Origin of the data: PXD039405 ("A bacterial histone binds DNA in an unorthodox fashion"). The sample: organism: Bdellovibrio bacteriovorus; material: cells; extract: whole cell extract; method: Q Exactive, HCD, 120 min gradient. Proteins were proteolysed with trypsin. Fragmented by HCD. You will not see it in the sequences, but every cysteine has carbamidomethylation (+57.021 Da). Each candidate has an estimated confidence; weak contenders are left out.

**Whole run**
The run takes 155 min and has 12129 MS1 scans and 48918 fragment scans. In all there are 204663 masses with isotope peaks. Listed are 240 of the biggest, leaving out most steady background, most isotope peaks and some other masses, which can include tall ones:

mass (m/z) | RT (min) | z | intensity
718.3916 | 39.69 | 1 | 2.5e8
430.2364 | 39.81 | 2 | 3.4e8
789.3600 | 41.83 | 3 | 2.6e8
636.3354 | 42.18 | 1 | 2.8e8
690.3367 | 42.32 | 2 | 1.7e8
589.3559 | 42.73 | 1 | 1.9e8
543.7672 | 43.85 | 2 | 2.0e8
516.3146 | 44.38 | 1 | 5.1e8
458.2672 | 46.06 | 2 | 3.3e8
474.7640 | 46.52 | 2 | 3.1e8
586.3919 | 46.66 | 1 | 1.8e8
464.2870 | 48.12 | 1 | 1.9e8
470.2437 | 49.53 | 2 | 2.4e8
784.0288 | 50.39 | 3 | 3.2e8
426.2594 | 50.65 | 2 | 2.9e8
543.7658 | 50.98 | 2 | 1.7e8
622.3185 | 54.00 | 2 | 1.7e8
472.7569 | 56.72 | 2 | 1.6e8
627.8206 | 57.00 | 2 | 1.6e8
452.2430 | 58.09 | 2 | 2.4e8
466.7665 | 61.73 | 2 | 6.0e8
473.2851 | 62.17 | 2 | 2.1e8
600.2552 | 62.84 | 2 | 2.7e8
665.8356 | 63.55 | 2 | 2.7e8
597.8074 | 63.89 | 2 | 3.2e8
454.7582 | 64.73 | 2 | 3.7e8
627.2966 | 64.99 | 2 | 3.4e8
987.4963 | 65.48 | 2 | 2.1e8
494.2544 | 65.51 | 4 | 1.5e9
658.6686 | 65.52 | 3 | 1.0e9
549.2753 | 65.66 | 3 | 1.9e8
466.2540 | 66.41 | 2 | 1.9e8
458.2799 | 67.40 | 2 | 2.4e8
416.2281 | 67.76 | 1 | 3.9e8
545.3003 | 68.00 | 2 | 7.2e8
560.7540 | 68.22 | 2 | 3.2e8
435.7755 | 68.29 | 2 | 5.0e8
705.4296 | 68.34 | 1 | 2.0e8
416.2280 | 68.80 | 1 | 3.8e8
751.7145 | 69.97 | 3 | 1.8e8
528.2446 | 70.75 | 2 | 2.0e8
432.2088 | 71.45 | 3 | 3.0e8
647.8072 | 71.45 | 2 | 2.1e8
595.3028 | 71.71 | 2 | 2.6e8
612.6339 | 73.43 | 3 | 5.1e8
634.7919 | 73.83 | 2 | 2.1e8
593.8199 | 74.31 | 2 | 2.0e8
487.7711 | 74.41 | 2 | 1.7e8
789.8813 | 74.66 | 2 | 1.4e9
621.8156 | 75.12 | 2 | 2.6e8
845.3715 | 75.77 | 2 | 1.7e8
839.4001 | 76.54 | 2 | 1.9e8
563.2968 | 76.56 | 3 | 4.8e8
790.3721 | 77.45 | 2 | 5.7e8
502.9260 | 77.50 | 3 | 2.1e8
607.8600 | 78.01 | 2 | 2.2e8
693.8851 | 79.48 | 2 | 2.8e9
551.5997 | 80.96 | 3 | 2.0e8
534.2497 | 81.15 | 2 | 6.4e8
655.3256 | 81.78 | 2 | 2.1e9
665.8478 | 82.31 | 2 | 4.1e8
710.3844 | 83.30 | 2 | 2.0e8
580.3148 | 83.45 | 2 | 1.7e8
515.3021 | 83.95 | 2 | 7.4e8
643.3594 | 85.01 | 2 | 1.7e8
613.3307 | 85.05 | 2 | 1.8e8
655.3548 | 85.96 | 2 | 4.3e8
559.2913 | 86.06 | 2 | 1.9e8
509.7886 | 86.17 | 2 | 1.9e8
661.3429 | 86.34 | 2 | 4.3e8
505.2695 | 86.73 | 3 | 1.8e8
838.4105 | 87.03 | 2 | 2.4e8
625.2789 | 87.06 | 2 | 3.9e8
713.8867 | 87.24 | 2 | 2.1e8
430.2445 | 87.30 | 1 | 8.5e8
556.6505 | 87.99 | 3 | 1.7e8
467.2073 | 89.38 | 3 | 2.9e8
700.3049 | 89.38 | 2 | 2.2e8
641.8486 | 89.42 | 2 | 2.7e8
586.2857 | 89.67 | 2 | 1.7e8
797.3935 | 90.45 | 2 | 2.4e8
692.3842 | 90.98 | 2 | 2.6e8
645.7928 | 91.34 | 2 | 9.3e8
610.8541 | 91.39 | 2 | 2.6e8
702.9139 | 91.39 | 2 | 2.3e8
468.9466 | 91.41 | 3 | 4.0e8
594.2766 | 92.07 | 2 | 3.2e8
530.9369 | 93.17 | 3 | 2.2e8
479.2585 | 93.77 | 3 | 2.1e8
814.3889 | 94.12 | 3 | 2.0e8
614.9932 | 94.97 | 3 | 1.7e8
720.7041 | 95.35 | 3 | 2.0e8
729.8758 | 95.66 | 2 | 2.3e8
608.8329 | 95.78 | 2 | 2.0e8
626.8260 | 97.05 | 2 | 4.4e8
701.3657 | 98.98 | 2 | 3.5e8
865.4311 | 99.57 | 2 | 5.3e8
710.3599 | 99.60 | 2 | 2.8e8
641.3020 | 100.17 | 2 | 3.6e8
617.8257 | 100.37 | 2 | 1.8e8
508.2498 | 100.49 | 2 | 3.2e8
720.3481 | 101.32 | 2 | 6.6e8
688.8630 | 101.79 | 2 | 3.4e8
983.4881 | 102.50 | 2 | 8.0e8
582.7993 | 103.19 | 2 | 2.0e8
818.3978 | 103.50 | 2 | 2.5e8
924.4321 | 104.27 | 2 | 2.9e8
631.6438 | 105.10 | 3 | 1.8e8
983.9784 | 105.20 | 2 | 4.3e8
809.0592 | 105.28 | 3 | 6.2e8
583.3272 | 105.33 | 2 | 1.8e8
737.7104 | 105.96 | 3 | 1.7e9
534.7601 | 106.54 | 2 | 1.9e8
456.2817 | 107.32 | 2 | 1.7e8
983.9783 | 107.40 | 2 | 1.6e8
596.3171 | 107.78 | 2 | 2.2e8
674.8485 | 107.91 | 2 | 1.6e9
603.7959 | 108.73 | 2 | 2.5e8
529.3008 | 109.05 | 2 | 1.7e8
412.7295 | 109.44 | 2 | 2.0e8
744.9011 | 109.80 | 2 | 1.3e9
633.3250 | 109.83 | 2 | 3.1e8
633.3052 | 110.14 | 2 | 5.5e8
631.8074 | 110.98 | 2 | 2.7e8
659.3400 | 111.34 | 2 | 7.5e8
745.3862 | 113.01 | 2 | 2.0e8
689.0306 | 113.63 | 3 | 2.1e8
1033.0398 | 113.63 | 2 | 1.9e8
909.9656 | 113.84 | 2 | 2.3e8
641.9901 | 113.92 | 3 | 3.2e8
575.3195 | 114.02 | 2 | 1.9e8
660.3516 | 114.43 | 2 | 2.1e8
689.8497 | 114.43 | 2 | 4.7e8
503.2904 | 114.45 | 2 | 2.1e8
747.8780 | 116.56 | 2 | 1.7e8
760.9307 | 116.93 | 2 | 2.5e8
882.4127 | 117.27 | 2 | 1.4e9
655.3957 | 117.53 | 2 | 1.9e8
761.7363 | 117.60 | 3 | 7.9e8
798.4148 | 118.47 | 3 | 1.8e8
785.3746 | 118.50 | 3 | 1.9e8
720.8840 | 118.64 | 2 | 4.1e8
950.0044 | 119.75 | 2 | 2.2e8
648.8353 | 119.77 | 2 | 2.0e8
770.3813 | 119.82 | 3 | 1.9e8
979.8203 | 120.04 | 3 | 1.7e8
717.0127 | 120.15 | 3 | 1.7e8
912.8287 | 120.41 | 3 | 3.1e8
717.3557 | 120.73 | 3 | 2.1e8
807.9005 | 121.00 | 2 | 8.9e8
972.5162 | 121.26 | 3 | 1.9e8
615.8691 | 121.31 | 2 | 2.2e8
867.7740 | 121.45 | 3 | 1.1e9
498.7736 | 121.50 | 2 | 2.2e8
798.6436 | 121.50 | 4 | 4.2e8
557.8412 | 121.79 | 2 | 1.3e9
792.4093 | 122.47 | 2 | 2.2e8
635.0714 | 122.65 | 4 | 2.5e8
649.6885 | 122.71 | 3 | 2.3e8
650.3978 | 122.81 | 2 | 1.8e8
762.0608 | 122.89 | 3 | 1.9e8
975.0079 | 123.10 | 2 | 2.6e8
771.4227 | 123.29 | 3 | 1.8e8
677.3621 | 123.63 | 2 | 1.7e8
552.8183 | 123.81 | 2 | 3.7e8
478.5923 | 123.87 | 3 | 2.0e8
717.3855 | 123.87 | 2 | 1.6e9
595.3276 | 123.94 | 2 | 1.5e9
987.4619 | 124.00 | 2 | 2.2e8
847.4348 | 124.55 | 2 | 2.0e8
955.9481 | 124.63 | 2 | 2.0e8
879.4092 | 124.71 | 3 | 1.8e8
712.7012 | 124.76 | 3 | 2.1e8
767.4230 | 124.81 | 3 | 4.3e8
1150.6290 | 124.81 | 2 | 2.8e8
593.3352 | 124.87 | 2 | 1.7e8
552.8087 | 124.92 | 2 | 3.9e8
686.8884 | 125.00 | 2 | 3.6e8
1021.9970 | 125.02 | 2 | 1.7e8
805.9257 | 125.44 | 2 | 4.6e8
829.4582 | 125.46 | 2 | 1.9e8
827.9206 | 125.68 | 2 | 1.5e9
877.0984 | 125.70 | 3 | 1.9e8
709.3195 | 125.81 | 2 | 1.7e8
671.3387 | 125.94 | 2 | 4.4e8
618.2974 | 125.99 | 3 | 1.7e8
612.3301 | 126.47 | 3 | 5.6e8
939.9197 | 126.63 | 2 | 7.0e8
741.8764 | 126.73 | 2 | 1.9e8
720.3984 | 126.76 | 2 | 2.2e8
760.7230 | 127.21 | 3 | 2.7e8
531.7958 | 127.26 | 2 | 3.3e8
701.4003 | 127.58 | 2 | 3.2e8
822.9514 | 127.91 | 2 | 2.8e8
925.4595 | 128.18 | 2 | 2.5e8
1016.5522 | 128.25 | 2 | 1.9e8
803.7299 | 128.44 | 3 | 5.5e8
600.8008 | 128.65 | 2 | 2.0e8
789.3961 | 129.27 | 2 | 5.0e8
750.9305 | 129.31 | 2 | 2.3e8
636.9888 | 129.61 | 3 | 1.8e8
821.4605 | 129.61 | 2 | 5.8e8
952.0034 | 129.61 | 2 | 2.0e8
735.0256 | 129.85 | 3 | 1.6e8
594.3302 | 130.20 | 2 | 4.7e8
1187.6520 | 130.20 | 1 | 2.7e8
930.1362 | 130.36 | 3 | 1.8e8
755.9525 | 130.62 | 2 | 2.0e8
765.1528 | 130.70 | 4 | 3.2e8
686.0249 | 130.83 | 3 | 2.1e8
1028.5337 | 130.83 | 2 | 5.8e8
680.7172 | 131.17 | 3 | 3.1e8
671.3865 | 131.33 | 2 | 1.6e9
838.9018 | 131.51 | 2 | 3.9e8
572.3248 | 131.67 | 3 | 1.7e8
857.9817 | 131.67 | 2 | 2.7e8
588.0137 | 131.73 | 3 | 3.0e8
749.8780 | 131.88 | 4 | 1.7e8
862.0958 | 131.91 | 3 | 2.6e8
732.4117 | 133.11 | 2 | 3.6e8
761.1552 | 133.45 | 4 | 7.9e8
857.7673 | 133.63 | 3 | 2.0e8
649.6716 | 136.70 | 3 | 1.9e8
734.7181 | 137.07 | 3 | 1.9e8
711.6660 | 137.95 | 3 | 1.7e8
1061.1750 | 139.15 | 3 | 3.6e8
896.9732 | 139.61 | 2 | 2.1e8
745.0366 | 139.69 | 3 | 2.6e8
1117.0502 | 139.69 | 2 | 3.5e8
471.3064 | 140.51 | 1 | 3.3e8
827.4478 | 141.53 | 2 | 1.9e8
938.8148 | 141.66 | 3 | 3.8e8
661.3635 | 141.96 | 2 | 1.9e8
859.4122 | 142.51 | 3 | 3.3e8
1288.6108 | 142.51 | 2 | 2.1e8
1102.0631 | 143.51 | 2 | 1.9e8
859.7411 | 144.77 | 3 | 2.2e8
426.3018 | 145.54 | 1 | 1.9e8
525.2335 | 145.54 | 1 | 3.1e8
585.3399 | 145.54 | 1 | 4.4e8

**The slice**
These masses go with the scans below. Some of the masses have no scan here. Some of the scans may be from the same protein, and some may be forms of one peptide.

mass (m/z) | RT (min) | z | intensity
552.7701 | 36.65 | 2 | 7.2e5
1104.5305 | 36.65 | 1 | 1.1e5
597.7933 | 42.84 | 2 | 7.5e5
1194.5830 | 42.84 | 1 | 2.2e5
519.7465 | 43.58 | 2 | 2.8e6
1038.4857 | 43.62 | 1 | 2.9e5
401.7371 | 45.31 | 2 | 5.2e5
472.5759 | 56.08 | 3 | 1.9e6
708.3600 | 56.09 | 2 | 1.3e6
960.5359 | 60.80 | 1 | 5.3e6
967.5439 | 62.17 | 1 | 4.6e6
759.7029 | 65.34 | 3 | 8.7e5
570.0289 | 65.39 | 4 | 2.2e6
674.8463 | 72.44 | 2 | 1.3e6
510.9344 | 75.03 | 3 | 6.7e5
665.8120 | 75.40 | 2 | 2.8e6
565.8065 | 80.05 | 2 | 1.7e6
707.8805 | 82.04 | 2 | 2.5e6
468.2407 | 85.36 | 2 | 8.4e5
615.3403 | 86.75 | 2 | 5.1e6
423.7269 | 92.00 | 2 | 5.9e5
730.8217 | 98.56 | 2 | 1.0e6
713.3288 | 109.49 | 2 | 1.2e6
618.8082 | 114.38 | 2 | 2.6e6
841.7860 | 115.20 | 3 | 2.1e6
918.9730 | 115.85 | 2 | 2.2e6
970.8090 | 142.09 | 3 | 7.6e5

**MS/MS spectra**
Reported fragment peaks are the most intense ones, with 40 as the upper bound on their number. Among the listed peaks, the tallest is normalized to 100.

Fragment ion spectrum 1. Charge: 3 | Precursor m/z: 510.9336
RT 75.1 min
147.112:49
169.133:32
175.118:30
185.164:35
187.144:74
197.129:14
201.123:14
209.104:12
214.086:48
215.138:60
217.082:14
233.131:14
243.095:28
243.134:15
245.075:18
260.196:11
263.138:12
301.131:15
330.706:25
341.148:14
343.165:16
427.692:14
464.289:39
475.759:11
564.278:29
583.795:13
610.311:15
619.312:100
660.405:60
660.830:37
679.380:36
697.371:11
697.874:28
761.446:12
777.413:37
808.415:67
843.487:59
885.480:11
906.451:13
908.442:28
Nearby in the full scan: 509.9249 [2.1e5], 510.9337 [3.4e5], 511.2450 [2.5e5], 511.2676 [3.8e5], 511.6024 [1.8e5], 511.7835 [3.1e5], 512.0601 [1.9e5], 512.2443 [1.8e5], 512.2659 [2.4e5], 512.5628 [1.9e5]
Peptide matches:
1) YHAHGFGTPVGFLK [0.90]
Explained peaks:
147.112:49 (y1)
169.133:32 (?)
175.118:30 (?)
185.164:35 (?)
187.144:74 (?)
197.129:14 (?)
201.123:14 (?)
209.104:12 (?)
214.086:48 (?)
215.138:60 (?)
217.082:14 (?)
233.131:14 (?)
243.095:28 (?)
243.134:15 (?)
245.075:18 (?)
260.196:11 (y2)
263.138:12 (?)
301.131:15 (b2)
330.706:25 (y6(2+))
341.148:14 (?)
343.165:16 (?)
427.692:14 (?)
464.289:39 (y4)
475.759:11 (?)
564.278:29 (?)
583.795:13 (?)
610.311:15 (?)
619.312:100 (?)
660.405:60 (y6)
660.830:37 (?)
679.380:36 (?)
697.371:11 (?)
697.874:28 (?)
761.446:12 (y7)
777.413:37 (?)
808.415:67 (?)
843.487:59 (?)
885.480:11 (?)
906.451:13 (?)
908.442:28 (?)

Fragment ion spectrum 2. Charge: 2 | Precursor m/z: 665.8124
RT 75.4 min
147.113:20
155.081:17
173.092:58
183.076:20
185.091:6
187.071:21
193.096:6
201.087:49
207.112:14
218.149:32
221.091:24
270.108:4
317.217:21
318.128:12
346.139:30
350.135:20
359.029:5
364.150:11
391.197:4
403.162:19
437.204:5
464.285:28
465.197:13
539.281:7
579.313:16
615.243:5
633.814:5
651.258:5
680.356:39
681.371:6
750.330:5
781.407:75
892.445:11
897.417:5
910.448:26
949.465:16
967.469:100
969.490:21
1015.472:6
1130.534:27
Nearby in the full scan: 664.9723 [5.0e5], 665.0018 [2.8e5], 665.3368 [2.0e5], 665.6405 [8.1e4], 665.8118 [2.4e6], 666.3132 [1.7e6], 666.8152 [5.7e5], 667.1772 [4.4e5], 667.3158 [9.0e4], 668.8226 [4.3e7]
Peptide matches:
1) EAYGETTDFVAK [0.99]
Explained peaks:
147.113:20 (y1)
155.081:17 (?)
173.092:58 (a2)
183.076:20 (b2-H2O)
185.091:6 (?)
187.071:21 (GE internal)
193.096:6 (YG-CO internal)
201.087:49 (b2)
207.112:14 (?)
218.149:32 (y2)
221.091:24 (YG internal)
270.108:4 (?)
317.217:21 (y3)
318.128:12 (TTD internal)
346.139:30 (b3-H2O)
350.135:20 (YGE internal)
359.029:5 (?)
364.150:11 (b3)
391.197:4 (?)
403.162:19 (b4-H2O)
437.204:5 (?)
464.285:28 (y4)
465.197:13 (TTDF internal)
539.281:7 (?)
579.313:16 (y5)
615.243:5 (?)
633.814:5 (?)
651.258:5 (b6)
680.356:39 (y6)
681.371:6 (?)
750.330:5 (?)
781.407:75 (y7)
892.445:11 (y8-H2O)
897.417:5 (?)
910.448:26 (y8)
949.465:16 (y9-H2O)
967.469:100 (y9)
969.490:21 (?)
1015.472:6 (?)
1130.534:27 (y10)

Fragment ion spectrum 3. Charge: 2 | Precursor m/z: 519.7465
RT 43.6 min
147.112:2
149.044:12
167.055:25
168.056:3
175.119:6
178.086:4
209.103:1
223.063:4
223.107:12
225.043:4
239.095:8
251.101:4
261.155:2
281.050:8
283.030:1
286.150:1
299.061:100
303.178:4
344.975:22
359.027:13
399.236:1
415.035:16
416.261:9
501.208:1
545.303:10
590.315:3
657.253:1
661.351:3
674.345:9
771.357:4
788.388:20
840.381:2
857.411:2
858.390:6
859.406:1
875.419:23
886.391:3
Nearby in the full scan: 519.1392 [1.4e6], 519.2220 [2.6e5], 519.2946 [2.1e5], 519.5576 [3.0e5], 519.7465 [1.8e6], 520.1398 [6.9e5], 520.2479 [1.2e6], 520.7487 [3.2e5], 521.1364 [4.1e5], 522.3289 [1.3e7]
Peptide matches:
1) YSNEELQR [0.99]
Explained peaks:
147.112:2 (?)
149.044:12 (?)
167.055:25 (?)
168.056:3 (?)
175.119:6 (y1)
178.086:4 (?)
209.103:1 (?)
223.063:4 (?)
223.107:12 (a2)
225.043:4 (?)
239.095:8 (?)
251.101:4 (b2)
261.155:2 (?)
281.050:8 (?)
283.030:1 (?)
286.150:1 (y2-NH3)
299.061:100 (?)
303.178:4 (y2)
344.975:22 (?)
359.027:13 (?)
399.236:1 (y3-NH3)
415.035:16 (?)
416.261:9 (y3)
501.208:1 (?)
545.303:10 (y4)
590.315:3 (?)
657.253:1 (?)
661.351:3 (?)
674.345:9 (y5)
771.357:4 (y6-NH3)
788.388:20 (y6)
840.381:2 (?)
857.411:2 (y7-H2O)
858.390:6 (y7-NH3)
859.406:1 (?)
875.419:23 (y7)
886.391:3 (?)

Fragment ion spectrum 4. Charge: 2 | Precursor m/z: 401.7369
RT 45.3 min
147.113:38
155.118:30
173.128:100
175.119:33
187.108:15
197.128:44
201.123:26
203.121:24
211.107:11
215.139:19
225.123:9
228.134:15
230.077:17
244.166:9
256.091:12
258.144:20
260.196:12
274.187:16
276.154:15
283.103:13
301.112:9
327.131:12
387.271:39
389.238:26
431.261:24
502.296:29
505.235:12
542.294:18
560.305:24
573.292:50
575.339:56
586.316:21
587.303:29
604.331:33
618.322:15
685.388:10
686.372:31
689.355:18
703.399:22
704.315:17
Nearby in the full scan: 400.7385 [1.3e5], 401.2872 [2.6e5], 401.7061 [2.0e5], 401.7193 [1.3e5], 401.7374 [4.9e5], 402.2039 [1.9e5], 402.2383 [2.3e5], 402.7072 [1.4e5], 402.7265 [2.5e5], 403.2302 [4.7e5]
Peptide matches:
1) VQSVLEK [0.99]
Explained peaks:
147.113:38 (y1)
155.118:30 (?)
173.128:100 (?)
175.119:33 (?)
187.108:15 (?)
197.128:44 (?)
201.123:26 (?)
203.121:24 (?)
211.107:11 (b2-NH3)
215.139:19 (?)
225.123:9 (?)
228.134:15 (b2)
230.077:17 (?)
244.166:9 (?)
256.091:12 (?)
258.144:20 (y2-H2O)
260.196:12 (?)
274.187:16 (?)
276.154:15 (y2)
283.103:13 (?)
301.112:9 (?)
327.131:12 (?)
387.271:39 (?)
389.238:26 (y3)
431.261:24 (?)
502.296:29 (?)
505.235:12 (?)
542.294:18 (?)
560.305:24 (?)
573.292:50 (?)
575.339:56 (y5)
586.316:21 (?)
587.303:29 (?)
604.331:33 (?)
618.322:15 (?)
685.388:10 (y6-H2O)
686.372:31 (y6-NH3)
689.355:18 (?)
703.399:22 (y6)
704.315:17 (?)

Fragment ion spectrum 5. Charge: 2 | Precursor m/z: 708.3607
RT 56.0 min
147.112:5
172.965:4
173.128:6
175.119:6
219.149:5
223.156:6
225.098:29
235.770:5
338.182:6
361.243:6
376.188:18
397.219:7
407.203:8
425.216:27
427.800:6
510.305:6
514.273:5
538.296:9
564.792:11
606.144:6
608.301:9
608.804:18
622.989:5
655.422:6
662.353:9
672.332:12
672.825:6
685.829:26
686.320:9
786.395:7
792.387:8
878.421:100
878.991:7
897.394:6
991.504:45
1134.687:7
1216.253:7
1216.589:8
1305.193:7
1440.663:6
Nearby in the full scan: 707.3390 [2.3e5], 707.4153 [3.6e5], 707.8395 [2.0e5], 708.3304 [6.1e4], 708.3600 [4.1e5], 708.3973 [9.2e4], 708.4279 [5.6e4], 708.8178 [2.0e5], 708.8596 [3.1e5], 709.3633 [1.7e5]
Peptide matches:
1) SISHISEASELSR [0.99]
Explained peaks:
147.112:5 (?)
172.965:4 (?)
173.128:6 (a2)
175.119:6 (y1)
219.149:5 (?)
223.156:6 (?)
225.098:29 (SH internal)
235.770:5 (?)
338.182:6 (ISH internal)
361.243:6 (?)
376.188:18 (?)
397.219:7 (a4)
407.203:8 (b4-H2O)
425.216:27 (b4)
427.800:6 (?)
510.305:6 (a5)
514.273:5 (?)
538.296:9 (b5)
564.792:11 (y10(2+))
606.144:6 (?)
608.301:9 (y11(2+))
608.804:18 (?)
622.989:5 (?)
655.422:6 (?)
662.353:9 (y6)
672.332:12 (?)
672.825:6 (?)
685.829:26 (?)
686.320:9 (?)
786.395:7 (?)
792.387:8 (?)
878.421:100 (y8)
878.991:7 (?)
897.394:6 (?)
991.504:45 (y9)
1134.687:7 (?)
1216.253:7 (?)
1216.589:8 (?)
1305.193:7 (?)
1440.663:6 (?)

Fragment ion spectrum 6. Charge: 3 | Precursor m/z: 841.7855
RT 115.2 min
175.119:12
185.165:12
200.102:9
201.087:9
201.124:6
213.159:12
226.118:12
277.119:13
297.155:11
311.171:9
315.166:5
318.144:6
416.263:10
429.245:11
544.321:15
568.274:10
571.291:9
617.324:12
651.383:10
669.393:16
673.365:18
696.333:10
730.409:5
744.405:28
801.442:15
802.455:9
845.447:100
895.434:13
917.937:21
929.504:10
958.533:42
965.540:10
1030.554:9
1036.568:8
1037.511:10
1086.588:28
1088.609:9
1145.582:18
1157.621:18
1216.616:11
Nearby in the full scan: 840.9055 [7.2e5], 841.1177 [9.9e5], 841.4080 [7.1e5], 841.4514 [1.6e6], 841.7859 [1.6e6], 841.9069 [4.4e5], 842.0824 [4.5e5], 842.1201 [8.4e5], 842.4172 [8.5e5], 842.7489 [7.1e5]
Peptide matches:
1) VLAGSLQPQAAAEQAQITAEQQIR at M+2 [0.99]
Explained peaks:
175.119:12 (y1)
185.165:12 (a2)
200.102:9 (QA internal)
201.087:9 (AE internal)
201.124:6 (SL internal)
213.159:12 (b2)
226.118:12 (QP internal)
277.119:13 (?)
297.155:11 (PQA internal)
311.171:9 (?)
315.166:5 (?)
318.144:6 (?)
416.263:10 (y3)
429.245:11 (?)
544.321:15 (y4)
568.274:10 (PQAAAE internal)
571.291:9 (?)
617.324:12 (?)
651.383:10 (b7-H2O)
669.393:16 (b7)
673.365:18 (y5)
696.333:10 (?)
730.409:5 (?)
744.405:28 (y6)
801.442:15 (?)
802.455:9 (?)
845.447:100 (y7)
895.434:13 (?)
917.937:21 (?)
929.504:10 (?)
958.533:42 (y8)
965.540:10 (b10)
1030.554:9 (?)
1036.568:8 (b11)
1037.511:10 (?)
1086.588:28 (y9)
1088.609:9 (?)
1145.582:18 (?)
1157.621:18 (y10)
1216.616:11 (?)

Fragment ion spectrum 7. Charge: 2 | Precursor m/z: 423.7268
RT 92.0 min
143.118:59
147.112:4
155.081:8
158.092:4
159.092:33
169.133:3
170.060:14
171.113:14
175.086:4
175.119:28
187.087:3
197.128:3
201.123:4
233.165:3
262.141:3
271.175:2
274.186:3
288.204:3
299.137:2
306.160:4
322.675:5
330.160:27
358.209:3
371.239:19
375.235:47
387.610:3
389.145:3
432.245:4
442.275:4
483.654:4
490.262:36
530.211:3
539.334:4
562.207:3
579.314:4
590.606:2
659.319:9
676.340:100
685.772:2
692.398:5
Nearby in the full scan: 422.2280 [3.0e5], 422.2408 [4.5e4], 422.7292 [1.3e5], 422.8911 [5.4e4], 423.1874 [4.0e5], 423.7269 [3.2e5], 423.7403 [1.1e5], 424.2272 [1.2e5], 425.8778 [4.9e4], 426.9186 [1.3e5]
Peptide matches:
1) AVWDSLR [0.99]
Explained peaks:
143.118:59 (a2)
147.112:4 (?)
155.081:8 (?)
158.092:4 (y1-NH3)
159.092:33 (W immonium)
169.133:3 (?)
170.060:14 (?)
171.113:14 (b2)
175.086:4 (?)
175.119:28 (y1)
187.087:3 (?)
197.128:3 (?)
201.123:4 (SL internal)
233.165:3 (?)
262.141:3 (?)
271.175:2 (y2-NH3)
274.186:3 (?)
288.204:3 (y2)
299.137:2 (?)
306.160:4 (?)
322.675:5 (?)
330.160:27 (y5-NH3(2+))
358.209:3 (y3-NH3)
371.239:19 (?)
375.235:47 (y3)
387.610:3 (?)
389.145:3 (WDS internal)
432.245:4 (?)
442.275:4 (?)
483.654:4 (?)
490.262:36 (y4)
530.211:3 (?)
539.334:4 (?)
562.207:3 (?)
579.314:4 (?)
590.606:2 (?)
659.319:9 (y5-NH3)
676.340:100 (y5)
685.772:2 (?)
692.398:5 (?)

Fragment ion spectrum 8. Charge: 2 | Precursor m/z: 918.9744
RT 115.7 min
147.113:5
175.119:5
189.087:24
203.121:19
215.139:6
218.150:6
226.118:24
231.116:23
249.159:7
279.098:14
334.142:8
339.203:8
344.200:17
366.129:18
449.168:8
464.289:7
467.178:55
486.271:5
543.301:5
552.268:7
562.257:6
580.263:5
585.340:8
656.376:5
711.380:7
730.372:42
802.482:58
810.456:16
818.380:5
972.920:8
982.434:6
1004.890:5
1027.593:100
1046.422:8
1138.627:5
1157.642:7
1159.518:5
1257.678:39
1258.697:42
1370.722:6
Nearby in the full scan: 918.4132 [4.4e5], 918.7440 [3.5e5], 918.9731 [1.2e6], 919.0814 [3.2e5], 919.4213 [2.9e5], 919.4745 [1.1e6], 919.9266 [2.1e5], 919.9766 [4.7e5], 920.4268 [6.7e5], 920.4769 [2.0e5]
Peptide matches:
1) TSYDITEPQPQLFVAK [0.99]
Explained peaks:
147.113:5 (y1)
175.119:5 (?)
189.087:24 (b2)
203.121:19 (?)
215.139:6 (IT internal)
218.150:6 (y2)
226.118:24 (PQ internal)
231.116:23 (?)
249.159:7 (?)
279.098:14 (YD internal)
334.142:8 (b3-H2O)
339.203:8 (PQL internal)
344.200:17 (?)
366.129:18 (SYD internal)
449.168:8 (b4-H2O)
464.289:7 (y4)
467.178:55 (b4)
486.271:5 (PQLF internal)
543.301:5 (?)
552.268:7 (a5)
562.257:6 (b5-H2O)
580.263:5 (b5)
585.340:8 (PQLFV internal)
656.376:5 (PQLFVA internal)
711.380:7 (PQPQLF internal)
730.372:42 (?)
802.482:58 (y7)
810.456:16 (?)
818.380:5 (?)
972.920:8 (?)
982.434:6 (?)
1004.890:5 (?)
1027.593:100 (y9)
1046.422:8 (?)
1138.627:5 (y10-H2O)
1157.642:7 (?)
1159.518:5 (?)
1257.678:39 (y11)
1258.697:42 (?)
1370.722:6 (?)

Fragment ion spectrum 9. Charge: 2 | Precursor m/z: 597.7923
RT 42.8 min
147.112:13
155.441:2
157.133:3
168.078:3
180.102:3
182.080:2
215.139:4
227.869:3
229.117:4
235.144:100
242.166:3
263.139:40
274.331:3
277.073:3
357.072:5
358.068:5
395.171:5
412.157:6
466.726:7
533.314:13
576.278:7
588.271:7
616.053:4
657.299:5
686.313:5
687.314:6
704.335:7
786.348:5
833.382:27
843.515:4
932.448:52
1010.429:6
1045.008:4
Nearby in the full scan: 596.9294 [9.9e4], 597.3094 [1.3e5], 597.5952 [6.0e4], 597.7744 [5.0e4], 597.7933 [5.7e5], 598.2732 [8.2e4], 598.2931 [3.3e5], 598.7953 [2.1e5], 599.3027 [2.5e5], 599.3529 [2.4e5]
Peptide matches:
1) YVVEQHYEK [0.99]
Explained peaks:
147.112:13 (y1)
155.441:2 (?)
157.133:3 (?)
168.078:3 (?)
180.102:3 (?)
182.080:2 (?)
215.139:4 (?)
227.869:3 (?)
229.117:4 (VE internal)
235.144:100 (a2)
242.166:3 (?)
263.139:40 (b2)
274.331:3 (?)
277.073:3 (?)
357.072:5 (?)
358.068:5 (?)
395.171:5 (?)
412.157:6 (?)
466.726:7 (y7(2+))
533.314:13 (?)
576.278:7 (y4)
588.271:7 (?)
616.053:4 (?)
657.299:5 (?)
686.313:5 (?)
687.314:6 (y5-NH3)
704.335:7 (y5)
786.348:5 (?)
833.382:27 (y6)
843.515:4 (?)
932.448:52 (y7)
1010.429:6 (?)
1045.008:4 (?)

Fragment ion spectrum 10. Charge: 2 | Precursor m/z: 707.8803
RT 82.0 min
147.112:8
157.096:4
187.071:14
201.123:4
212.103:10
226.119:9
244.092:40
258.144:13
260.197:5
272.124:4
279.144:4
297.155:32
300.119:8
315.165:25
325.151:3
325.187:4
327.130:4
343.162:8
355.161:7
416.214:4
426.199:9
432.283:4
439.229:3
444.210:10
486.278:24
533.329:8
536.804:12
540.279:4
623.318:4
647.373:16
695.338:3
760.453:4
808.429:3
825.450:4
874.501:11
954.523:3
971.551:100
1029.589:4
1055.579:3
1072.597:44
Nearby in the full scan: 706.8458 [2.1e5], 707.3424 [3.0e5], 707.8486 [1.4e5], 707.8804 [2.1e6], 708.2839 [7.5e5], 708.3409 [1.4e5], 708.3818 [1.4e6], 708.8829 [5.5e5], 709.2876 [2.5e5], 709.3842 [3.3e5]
Peptide matches:
1) ADGVTPNLNTTALK [0.99]
Explained peaks:
147.112:8 (y1)
157.096:4 (GV internal)
187.071:14 (b2)
201.123:4 (VT internal)
212.103:10 (PN internal)
226.119:9 (?)
244.092:40 (b3)
258.144:13 (GVT internal)
260.197:5 (y2)
272.124:4 (DGV internal)
279.144:4 (?)
297.155:32 (?)
300.119:8 (?)
315.165:25 (a4)
325.151:3 (b4-H2O)
325.187:4 (PNL internal)
327.130:4 (?)
343.162:8 (b4)
355.161:7 (?)
416.214:4 (a5)
426.199:9 (b5-H2O)
432.283:4 (y4)
439.229:3 (PNLN internal)
444.210:10 (b5)
486.278:24 (y9(2+))
533.329:8 (y5)
536.804:12 (y10(2+))
540.279:4 (PNLNT internal)
623.318:4 (?)
647.373:16 (y6)
695.338:3 (?)
760.453:4 (y7)
808.429:3 (?)
825.450:4 (?)
874.501:11 (y8)
954.523:3 (y9-NH3)
971.551:100 (y9)
1029.589:4 (?)
1055.579:3 (y10-NH3)
1072.597:44 (y10)

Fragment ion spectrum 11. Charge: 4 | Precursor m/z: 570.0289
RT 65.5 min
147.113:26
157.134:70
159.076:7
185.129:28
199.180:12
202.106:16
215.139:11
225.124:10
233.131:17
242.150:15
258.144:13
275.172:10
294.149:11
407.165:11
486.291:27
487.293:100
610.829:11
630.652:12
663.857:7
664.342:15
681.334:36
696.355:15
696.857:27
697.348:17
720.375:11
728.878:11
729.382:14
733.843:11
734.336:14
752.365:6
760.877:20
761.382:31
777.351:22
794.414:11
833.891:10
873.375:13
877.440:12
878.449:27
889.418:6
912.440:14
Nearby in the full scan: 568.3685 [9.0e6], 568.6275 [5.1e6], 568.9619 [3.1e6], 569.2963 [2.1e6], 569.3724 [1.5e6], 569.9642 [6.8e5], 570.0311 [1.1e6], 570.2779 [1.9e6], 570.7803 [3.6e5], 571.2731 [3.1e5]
Peptide matches:
1) LQGPSQLSYQDHELPGHDQK [0.90]
Explained peaks:
147.113:26 (y1)
157.134:70 (?)
159.076:7 (?)
185.129:28 (?)
199.180:12 (?)
202.106:16 (?)
215.139:11 (?)
225.124:10 (b2-NH3)
233.131:17 (?)
242.150:15 (b2)
258.144:13 (y2-NH3)
275.172:10 (y2)
294.149:11 (?)
407.165:11 (PGHD internal)
486.291:27 (?)
487.293:100 (?)
610.829:11 (?)
630.652:12 (?)
663.857:7 (?)
664.342:15 (?)
681.334:36 (y6)
696.355:15 (?)
696.857:27 (?)
697.348:17 (?)
720.375:11 (?)
728.878:11 (?)
729.382:14 (?)
733.843:11 (y12(2+))
734.336:14 (?)
752.365:6 (?)
760.877:20 (?)
761.382:31 (?)
777.351:22 (y13(2+))
794.414:11 (y7)
833.891:10 (y14(2+))
873.375:13 (?)
877.440:12 (?)
878.449:27 (?)
889.418:6 (y15-NH3(2+))
912.440:14 (?)

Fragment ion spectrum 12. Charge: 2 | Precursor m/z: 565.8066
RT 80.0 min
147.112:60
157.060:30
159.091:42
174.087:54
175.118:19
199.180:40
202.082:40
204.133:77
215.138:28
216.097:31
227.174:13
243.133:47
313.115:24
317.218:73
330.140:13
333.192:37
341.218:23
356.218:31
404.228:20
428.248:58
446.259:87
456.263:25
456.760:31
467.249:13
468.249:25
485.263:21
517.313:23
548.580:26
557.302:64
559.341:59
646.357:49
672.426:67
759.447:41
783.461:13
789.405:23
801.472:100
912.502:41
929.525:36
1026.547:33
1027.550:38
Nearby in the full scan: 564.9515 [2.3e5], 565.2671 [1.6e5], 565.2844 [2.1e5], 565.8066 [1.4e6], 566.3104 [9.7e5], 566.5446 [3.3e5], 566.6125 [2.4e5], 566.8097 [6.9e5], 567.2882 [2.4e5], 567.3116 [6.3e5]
Peptide matches:
1) NSQELIELGK [0.99]
Explained peaks:
147.112:60 (y1)
157.060:30 (?)
159.091:42 (?)
174.087:54 (a2)
175.118:19 (?)
199.180:40 (LI-CO internal)
202.082:40 (b2)
204.133:77 (y2)
215.138:28 (EL-CO internal)
216.097:31 (SQ internal)
227.174:13 (LI internal)
243.133:47 (EL internal)
313.115:24 (b3-NH3)
317.218:73 (y3)
330.140:13 (b3)
333.192:37 (?)
341.218:23 (?)
356.218:31 (ELI internal)
404.228:20 (?)
428.248:58 (y4-H2O)
446.259:87 (y4)
456.263:25 (y8-H2O(2+))
456.760:31 (?)
467.249:13 (?)
468.249:25 (?)
485.263:21 (ELIE internal)
517.313:23 (?)
548.580:26 (?)
557.302:64 (?)
559.341:59 (y5)
646.357:49 (?)
672.426:67 (y6)
759.447:41 (?)
783.461:13 (y7-H2O)
789.405:23 (?)
801.472:100 (y7)
912.502:41 (y8-NH3)
929.525:36 (y8)
1026.547:33 (?)
1027.550:38 (?)

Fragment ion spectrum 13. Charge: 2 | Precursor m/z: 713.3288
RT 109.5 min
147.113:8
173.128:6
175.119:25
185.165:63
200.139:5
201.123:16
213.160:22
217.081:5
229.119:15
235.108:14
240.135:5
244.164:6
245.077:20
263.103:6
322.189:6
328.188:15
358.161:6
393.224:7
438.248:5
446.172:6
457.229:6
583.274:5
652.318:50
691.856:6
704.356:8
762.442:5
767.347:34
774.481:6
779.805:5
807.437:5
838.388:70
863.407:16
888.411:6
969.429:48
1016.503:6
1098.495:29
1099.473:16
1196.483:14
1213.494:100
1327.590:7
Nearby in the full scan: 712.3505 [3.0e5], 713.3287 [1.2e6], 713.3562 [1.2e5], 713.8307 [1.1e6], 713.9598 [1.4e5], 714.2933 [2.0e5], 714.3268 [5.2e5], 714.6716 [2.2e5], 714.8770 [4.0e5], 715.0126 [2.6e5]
Peptide matches:
1) VLDEMADQMAFR [0.99]
Explained peaks:
147.113:8 (?)
173.128:6 (?)
175.119:25 (y1)
185.165:63 (a2)
200.139:5 (?)
201.123:16 (LD-CO internal)
213.160:22 (b2)
217.081:5 (DE-CO internal)
229.119:15 (LD internal)
235.108:14 (?)
240.135:5 (?)
244.164:6 (?)
245.077:20 (DE internal)
263.103:6 (?)
322.189:6 (y2)
328.188:15 (b3)
358.161:6 (LDE internal)
393.224:7 (y3)
438.248:5 (?)
446.172:6 (MADQ internal)
457.229:6 (b4)
583.274:5 (?)
652.318:50 (y5)
691.856:6 (?)
704.356:8 (?)
762.442:5 (?)
767.347:34 (y6)
774.481:6 (?)
779.805:5 (?)
807.437:5 (?)
838.388:70 (y7)
863.407:16 (?)
888.411:6 (?)
969.429:48 (y8)
1016.503:6 (?)
1098.495:29 (?)
1099.473:16 (?)
1196.483:14 (?)
1213.494:100 (y10)
1327.590:7 (?)

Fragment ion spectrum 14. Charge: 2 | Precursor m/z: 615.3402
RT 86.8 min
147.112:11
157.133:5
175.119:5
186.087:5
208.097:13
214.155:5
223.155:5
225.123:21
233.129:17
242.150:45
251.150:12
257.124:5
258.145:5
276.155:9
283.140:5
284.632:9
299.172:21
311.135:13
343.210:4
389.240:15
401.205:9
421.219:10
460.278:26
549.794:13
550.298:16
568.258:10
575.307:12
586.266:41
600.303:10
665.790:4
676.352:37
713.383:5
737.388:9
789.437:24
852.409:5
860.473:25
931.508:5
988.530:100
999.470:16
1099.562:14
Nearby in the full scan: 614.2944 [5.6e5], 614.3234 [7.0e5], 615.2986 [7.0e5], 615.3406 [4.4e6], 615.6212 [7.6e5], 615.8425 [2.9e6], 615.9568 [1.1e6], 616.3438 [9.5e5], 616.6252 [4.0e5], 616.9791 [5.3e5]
Peptide matches:
1) LQGAALTDALEK [0.99]
Explained peaks:
147.112:11 (y1)
157.133:5 (?)
175.119:5 (?)
186.087:5 (QG internal)
208.097:13 (?)
214.155:5 (a2)
223.155:5 (?)
225.123:21 (b2-NH3)
233.129:17 (?)
242.150:45 (b2)
251.150:12 (?)
257.124:5 (QGA internal)
258.145:5 (y2-H2O)
276.155:9 (y2)
283.140:5 (?)
284.632:9 (?)
299.172:21 (b3)
311.135:13 (?)
343.210:4 (?)
389.240:15 (y3)
401.205:9 (ALTD internal)
421.219:10 (?)
460.278:26 (y4)
549.794:13 (y11-H2O(2+))
550.298:16 (y11-H2O(2+) 13C)
568.258:10 (?)
575.307:12 (y5)
586.266:41 (?)
600.303:10 (?)
665.790:4 (?)
676.352:37 (y6)
713.383:5 (?)
737.388:9 (?)
789.437:24 (y7)
852.409:5 (?)
860.473:25 (y8)
931.508:5 (y9)
988.530:100 (y10)
999.470:16 (?)
1099.562:14 (y11-NH3)

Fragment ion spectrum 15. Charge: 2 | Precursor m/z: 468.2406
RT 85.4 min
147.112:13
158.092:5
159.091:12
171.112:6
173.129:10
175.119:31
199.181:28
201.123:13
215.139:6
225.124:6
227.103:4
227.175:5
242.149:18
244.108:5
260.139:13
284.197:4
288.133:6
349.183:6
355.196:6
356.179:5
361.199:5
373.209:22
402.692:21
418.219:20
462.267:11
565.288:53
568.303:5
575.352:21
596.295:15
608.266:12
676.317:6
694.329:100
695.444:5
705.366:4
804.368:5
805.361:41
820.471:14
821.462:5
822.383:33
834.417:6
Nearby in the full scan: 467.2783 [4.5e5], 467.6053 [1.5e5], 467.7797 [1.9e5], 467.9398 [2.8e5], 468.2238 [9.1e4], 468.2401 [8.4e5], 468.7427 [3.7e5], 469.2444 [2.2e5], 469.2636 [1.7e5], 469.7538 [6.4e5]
Peptide matches:
1) IQEFGWR [0.85]
2) LQEFGWR [0.10]
Mass alone cannot separate the I and L versions.
Explained peaks (top candidate):
147.112:13 (?)
158.092:5 (y1-NH3)
159.091:12 (W immonium)
171.112:6 (?)
173.129:10 (?)
175.119:31 (y1)
199.181:28 (?)
201.123:13 (?)
215.139:6 (?)
225.124:6 (b2-NH3)
227.103:4 (?)
227.175:5 (?)
242.149:18 (b2)
244.108:5 (GW internal)
260.139:13 (?)
284.197:4 (?)
288.133:6 (?)
349.183:6 (?)
355.196:6 (?)
356.179:5 (?)
361.199:5 (y2)
373.209:22 (?)
402.692:21 (y6-H2O(2+))
418.219:20 (y3)
462.267:11 (?)
565.288:53 (y4)
568.303:5 (?)
575.352:21 (?)
596.295:15 (?)
608.266:12 (?)
676.317:6 (y5-H2O)
694.329:100 (y5)
695.444:5 (?)
705.366:4 (?)
804.368:5 (?)
805.361:41 (y6-NH3)
820.471:14 (?)
821.462:5 (?)
822.383:33 (y6)
834.417:6 (?)

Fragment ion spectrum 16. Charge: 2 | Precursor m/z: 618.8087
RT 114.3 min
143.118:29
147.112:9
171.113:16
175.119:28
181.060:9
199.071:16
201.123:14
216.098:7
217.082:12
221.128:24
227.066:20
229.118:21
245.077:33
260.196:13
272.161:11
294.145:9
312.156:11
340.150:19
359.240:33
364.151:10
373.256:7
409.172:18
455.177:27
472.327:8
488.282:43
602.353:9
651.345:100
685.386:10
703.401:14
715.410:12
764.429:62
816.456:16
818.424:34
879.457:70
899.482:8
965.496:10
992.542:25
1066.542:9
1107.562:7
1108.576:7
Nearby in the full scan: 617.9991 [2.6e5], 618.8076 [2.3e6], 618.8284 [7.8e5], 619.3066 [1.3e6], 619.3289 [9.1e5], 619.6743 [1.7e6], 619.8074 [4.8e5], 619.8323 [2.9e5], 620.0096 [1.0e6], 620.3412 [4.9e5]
Peptide matches:
1) EDLDLYEAIR [0.99]
Explained peaks:
143.118:29 (?)
147.112:9 (?)
171.113:16 (?)
175.119:28 (y1)
181.060:9 (?)
199.071:16 (?)
201.123:14 (DL-CO internal)
216.098:7 (?)
217.082:12 (a2)
221.128:24 (?)
227.066:20 (b2-H2O)
229.118:21 (DL internal)
245.077:33 (b2)
260.196:13 (?)
272.161:11 (?)
294.145:9 (?)
312.156:11 (?)
340.150:19 (b3-H2O)
359.240:33 (y3)
364.151:10 (YEA internal)
373.256:7 (?)
409.172:18 (?)
455.177:27 (b4-H2O)
472.327:8 (?)
488.282:43 (y4)
602.353:9 (?)
651.345:100 (y5)
685.386:10 (?)
703.401:14 (?)
715.410:12 (?)
764.429:62 (y6)
816.456:16 (?)
818.424:34 (?)
879.457:70 (y7)
899.482:8 (?)
965.496:10 (?)
992.542:25 (y8)
1066.542:9 (?)
1107.562:7 (y9)
1108.576:7 (?)

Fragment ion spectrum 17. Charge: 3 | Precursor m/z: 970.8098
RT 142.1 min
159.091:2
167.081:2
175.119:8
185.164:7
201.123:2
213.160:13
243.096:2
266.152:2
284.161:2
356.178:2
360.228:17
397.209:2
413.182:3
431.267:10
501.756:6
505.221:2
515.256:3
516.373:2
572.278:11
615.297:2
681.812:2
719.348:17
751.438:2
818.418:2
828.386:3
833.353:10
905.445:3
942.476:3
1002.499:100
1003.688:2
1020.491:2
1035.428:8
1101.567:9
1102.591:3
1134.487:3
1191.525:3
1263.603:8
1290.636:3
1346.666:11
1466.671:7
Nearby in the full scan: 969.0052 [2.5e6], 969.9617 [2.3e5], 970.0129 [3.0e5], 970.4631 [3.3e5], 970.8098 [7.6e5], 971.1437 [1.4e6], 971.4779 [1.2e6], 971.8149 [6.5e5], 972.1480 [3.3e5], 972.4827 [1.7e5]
Peptide matches:
1) VLFAPEWGTFDMAVGSTVPSVFGGPADR [0.90]
Explained peaks:
159.091:2 (W immonium)
167.081:2 (?)
175.119:8 (y1)
185.164:7 (a2)
201.123:2 (TV internal)
213.160:13 (b2)
243.096:2 (?)
266.152:2 (VPS-H2O internal)
284.161:2 (VPS internal)
356.178:2 (?)
360.228:17 (b3)
397.209:2 (?)
413.182:3 (PEW internal)
431.267:10 (b4)
501.756:6 (y10(2+))
505.221:2 (?)
515.256:3 (y5)
516.373:2 (?)
572.278:11 (y6)
615.297:2 (?)
681.812:2 (?)
719.348:17 (y7)
751.438:2 (?)
818.418:2 (y8)
828.386:3 (?)
833.353:10 (?)
905.445:3 (y9)
942.476:3 (?)
1002.499:100 (y10)
1003.688:2 (?)
1020.491:2 (?)
1035.428:8 (?)
1101.567:9 (y11)
1102.591:3 (?)
1134.487:3 (?)
1191.525:3 (?)
1263.603:8 (b11)
1290.636:3 (?)
1346.666:11 (y14)
1466.671:7 (?)

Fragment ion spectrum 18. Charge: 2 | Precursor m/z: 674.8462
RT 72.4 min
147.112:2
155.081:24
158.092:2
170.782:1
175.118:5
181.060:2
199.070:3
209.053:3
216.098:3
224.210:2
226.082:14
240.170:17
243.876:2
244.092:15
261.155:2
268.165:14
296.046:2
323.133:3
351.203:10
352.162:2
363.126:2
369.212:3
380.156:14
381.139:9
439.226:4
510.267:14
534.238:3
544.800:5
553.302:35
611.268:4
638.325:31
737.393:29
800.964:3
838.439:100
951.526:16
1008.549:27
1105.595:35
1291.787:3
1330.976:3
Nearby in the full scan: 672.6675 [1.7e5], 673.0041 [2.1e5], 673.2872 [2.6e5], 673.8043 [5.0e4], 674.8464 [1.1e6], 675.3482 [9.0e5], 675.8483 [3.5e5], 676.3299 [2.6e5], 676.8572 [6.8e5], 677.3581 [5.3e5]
Peptide matches:
1) ENPGITVQATYR [0.99]
Explained peaks:
147.112:2 (?)
155.081:24 (PG internal)
158.092:2 (y1-NH3)
170.782:1 (?)
175.118:5 (y1)
181.060:2 (?)
199.070:3 (?)
209.053:3 (?)
216.098:3 (a2)
224.210:2 (?)
226.082:14 (b2-H2O)
240.170:17 (?)
243.876:2 (?)
244.092:15 (b2)
261.155:2 (?)
268.165:14 (PGI internal)
296.046:2 (?)
323.133:3 (b3-H2O)
351.203:10 (?)
352.162:2 (?)
363.126:2 (?)
369.212:3 (PGIT internal)
380.156:14 (b4-H2O)
381.139:9 (b4-NH3)
439.226:4 (y3)
510.267:14 (y4)
534.238:3 (?)
544.800:5 (?)
553.302:35 (y10(2+))
611.268:4 (?)
638.325:31 (y5)
737.393:29 (y6)
800.964:3 (?)
838.439:100 (y7)
951.526:16 (y8)
1008.549:27 (y9)
1105.595:35 (y10)
1291.787:3 (?)
1330.976:3 (?)

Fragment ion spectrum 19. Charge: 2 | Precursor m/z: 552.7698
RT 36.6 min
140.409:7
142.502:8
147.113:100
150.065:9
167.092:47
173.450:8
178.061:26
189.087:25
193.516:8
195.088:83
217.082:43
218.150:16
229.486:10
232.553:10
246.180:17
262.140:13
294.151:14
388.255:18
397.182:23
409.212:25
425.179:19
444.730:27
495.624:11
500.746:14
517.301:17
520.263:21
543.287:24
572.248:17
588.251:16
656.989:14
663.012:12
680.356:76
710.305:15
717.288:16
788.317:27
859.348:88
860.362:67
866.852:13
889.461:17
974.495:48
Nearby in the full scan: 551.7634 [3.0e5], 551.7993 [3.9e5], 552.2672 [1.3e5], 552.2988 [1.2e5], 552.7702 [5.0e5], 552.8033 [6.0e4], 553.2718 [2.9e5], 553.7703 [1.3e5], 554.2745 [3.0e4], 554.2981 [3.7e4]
Peptide matches:
1) SEAHYEAAVK [0.99]
Explained peaks:
140.409:7 (?)
142.502:8 (?)
147.113:100 (y1)
150.065:9 (?)
167.092:47 (?)
173.450:8 (?)
178.061:26 (?)
189.087:25 (a2)
193.516:8 (?)
195.088:83 (?)
217.082:43 (b2)
218.150:16 (?)
229.486:10 (?)
232.553:10 (?)
246.180:17 (y2)
262.140:13 (?)
294.151:14 (?)
388.255:18 (y4)
397.182:23 (a4)
409.212:25 (y7(2+))
425.179:19 (b4)
444.730:27 (y8(2+))
495.624:11 (?)
500.746:14 (y9-NH3(2+))
517.301:17 (y5)
520.263:21 (?)
543.287:24 (?)
572.248:17 (?)
588.251:16 (b5)
656.989:14 (?)
663.012:12 (?)
680.356:76 (y6)
710.305:15 (?)
717.288:16 (b6)
788.317:27 (b7)
859.348:88 (b8)
860.362:67 (?)
866.852:13 (?)
889.461:17 (?)
974.495:48 (?)

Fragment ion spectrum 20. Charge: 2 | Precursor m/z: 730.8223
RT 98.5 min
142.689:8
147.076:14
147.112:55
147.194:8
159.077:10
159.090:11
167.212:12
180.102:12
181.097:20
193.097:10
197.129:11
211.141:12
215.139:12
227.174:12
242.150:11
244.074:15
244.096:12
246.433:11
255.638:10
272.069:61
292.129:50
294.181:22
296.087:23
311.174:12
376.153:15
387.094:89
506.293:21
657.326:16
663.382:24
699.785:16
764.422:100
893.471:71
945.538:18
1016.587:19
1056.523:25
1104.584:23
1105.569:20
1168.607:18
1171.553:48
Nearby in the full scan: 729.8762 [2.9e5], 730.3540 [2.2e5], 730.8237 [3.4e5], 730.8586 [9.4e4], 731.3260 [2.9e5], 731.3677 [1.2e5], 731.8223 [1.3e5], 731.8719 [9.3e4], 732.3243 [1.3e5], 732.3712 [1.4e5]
Peptide matches:
1) ECDYETANALFK [0.99]
Explained peaks:
142.689:8 (?)
147.076:14 (?)
147.112:55 (y1)
147.194:8 (?)
159.077:10 (?)
159.090:11 (?)
167.212:12 (?)
180.102:12 (?)
181.097:20 (?)
193.097:10 (?)
197.129:11 (?)
211.141:12 (?)
215.139:12 (?)
227.174:12 (?)
242.150:11 (?)
244.074:15 (?)
244.096:12 (?)
246.433:11 (?)
255.638:10 (?)
272.069:61 (b2-H2O)
292.129:50 (?)
294.181:22 (y2)
296.087:23 (?)
311.174:12 (?)
376.153:15 (?)
387.094:89 (b3-H2O)
506.293:21 (?)
657.326:16 (?)
663.382:24 (y6)
699.785:16 (?)
764.422:100 (y7)
893.471:71 (y8)
945.538:18 (?)
1016.587:19 (?)
1056.523:25 (y9)
1104.584:23 (?)
1105.569:20 (?)
1168.607:18 (?)
1171.553:48 (y10)

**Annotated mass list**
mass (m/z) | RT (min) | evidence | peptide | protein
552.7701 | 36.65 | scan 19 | SEAHYEAAVK | malF
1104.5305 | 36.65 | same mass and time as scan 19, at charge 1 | SEAHYEAAVK | malF
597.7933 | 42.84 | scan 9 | YVVEQHYEK | Biopterin-dependent aromatic amino acid hydroxylase family profile domain-containing protein (Q6MHK4)
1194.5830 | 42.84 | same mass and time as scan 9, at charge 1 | YVVEQHYEK | Biopterin-dependent aromatic amino acid hydroxylase family profile domain-containing protein (Q6MHK4)
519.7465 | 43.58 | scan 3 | YSNEELQR | Biopterin-dependent aromatic amino acid hydroxylase family profile domain-containing protein (Q6MHK4)
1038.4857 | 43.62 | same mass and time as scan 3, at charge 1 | YSNEELQR | Biopterin-dependent aromatic amino acid hydroxylase family profile domain-containing protein (Q6MHK4)
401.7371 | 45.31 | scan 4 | VQSVLEK | Biopterin-dependent aromatic amino acid hydroxylase family profile domain-containing protein (Q6MHK4)
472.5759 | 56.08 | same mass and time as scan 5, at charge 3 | SISHISEASELSR | Biopterin-dependent aromatic amino acid hydroxylase family profile domain-containing protein (Q6MHK4)
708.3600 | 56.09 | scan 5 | SISHISEASELSR | Biopterin-dependent aromatic amino acid hydroxylase family profile domain-containing protein (Q6MHK4)
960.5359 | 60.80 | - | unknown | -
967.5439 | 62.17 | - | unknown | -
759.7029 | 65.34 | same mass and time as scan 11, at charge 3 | LQGPSQLSYQDHELPGHDQK | Biopterin-dependent aromatic amino acid hydroxylase family profile domain-containing protein (Q6MHK4)
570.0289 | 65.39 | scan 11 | LQGPSQLSYQDHELPGHDQK | Biopterin-dependent aromatic amino acid hydroxylase family profile domain-containing protein (Q6MHK4)
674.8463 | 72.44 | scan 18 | ENPGITVQATYR | malF
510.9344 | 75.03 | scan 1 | YHAHGFGTPVGFLK | Biopterin-dependent aromatic amino acid hydroxylase family profile domain-containing protein (Q6MHK4)
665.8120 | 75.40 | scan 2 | EAYGETTDFVAK | Biopterin-dependent aromatic amino acid hydroxylase family profile domain-containing protein (Q6MHK4)
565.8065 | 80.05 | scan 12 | NSQELIELGK | malF
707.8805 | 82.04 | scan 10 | ADGVTPNLNTTALK | malF
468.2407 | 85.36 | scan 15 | IQEFGWR | Biopterin-dependent aromatic amino acid hydroxylase family profile domain-containing protein (Q6MHK4)
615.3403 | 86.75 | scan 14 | LQGAALTDALEK | Biopterin-dependent aromatic amino acid hydroxylase family profile domain-containing protein (Q6MHK4)
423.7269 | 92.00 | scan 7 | AVWDSLR | malF
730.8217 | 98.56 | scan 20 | ECDYETANALFK | malF
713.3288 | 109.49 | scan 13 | VLDEMADQMAFR | Biopterin-dependent aromatic amino acid hydroxylase family profile domain-containing protein (Q6MHK4)
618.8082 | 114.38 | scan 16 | EDLDLYEAIR | Biopterin-dependent aromatic amino acid hydroxylase family profile domain-containing protein (Q6MHK4)
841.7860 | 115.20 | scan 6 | VLAGSLQPQAAAEQAQITAEQQIR at M+2 | malF
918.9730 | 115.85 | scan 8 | TSYDITEPQPQLFVAK | Biopterin-dependent aromatic amino acid hydroxylase family profile domain-containing protein (Q6MHK4)
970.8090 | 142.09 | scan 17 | VLFAPEWGTFDMAVGSTVPSVFGGPADR | Biopterin-dependent aromatic amino acid hydroxylase family profile domain-containing protein (Q6MHK4)

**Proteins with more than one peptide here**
- Scans 1, 2, 3, 4, 5, 8, 9, 11, 13, 14, 15, 16 and 17: 13 peptides of Biopterin-dependent aromatic amino acid hydroxylase family profile domain-containing protein (Bd3537, Q6MHK4). These scans cover residues 13-21, 73-79, 156-165, 194-206, 257-272, 280-291, 338-371, 411-417, 437-476, 483-490 and 505-516 of its 580 residues.
- Scans 6, 7, 10, 12, 18, 19 and 20: 7 peptides of Maltose/maltodextrin transport permease homologue (malF, Q6MNM0). These scans cover residues 47-58, 149-158, 199-212, 231-242, 298-307, 367-373 and 379-402 of its 733 residues.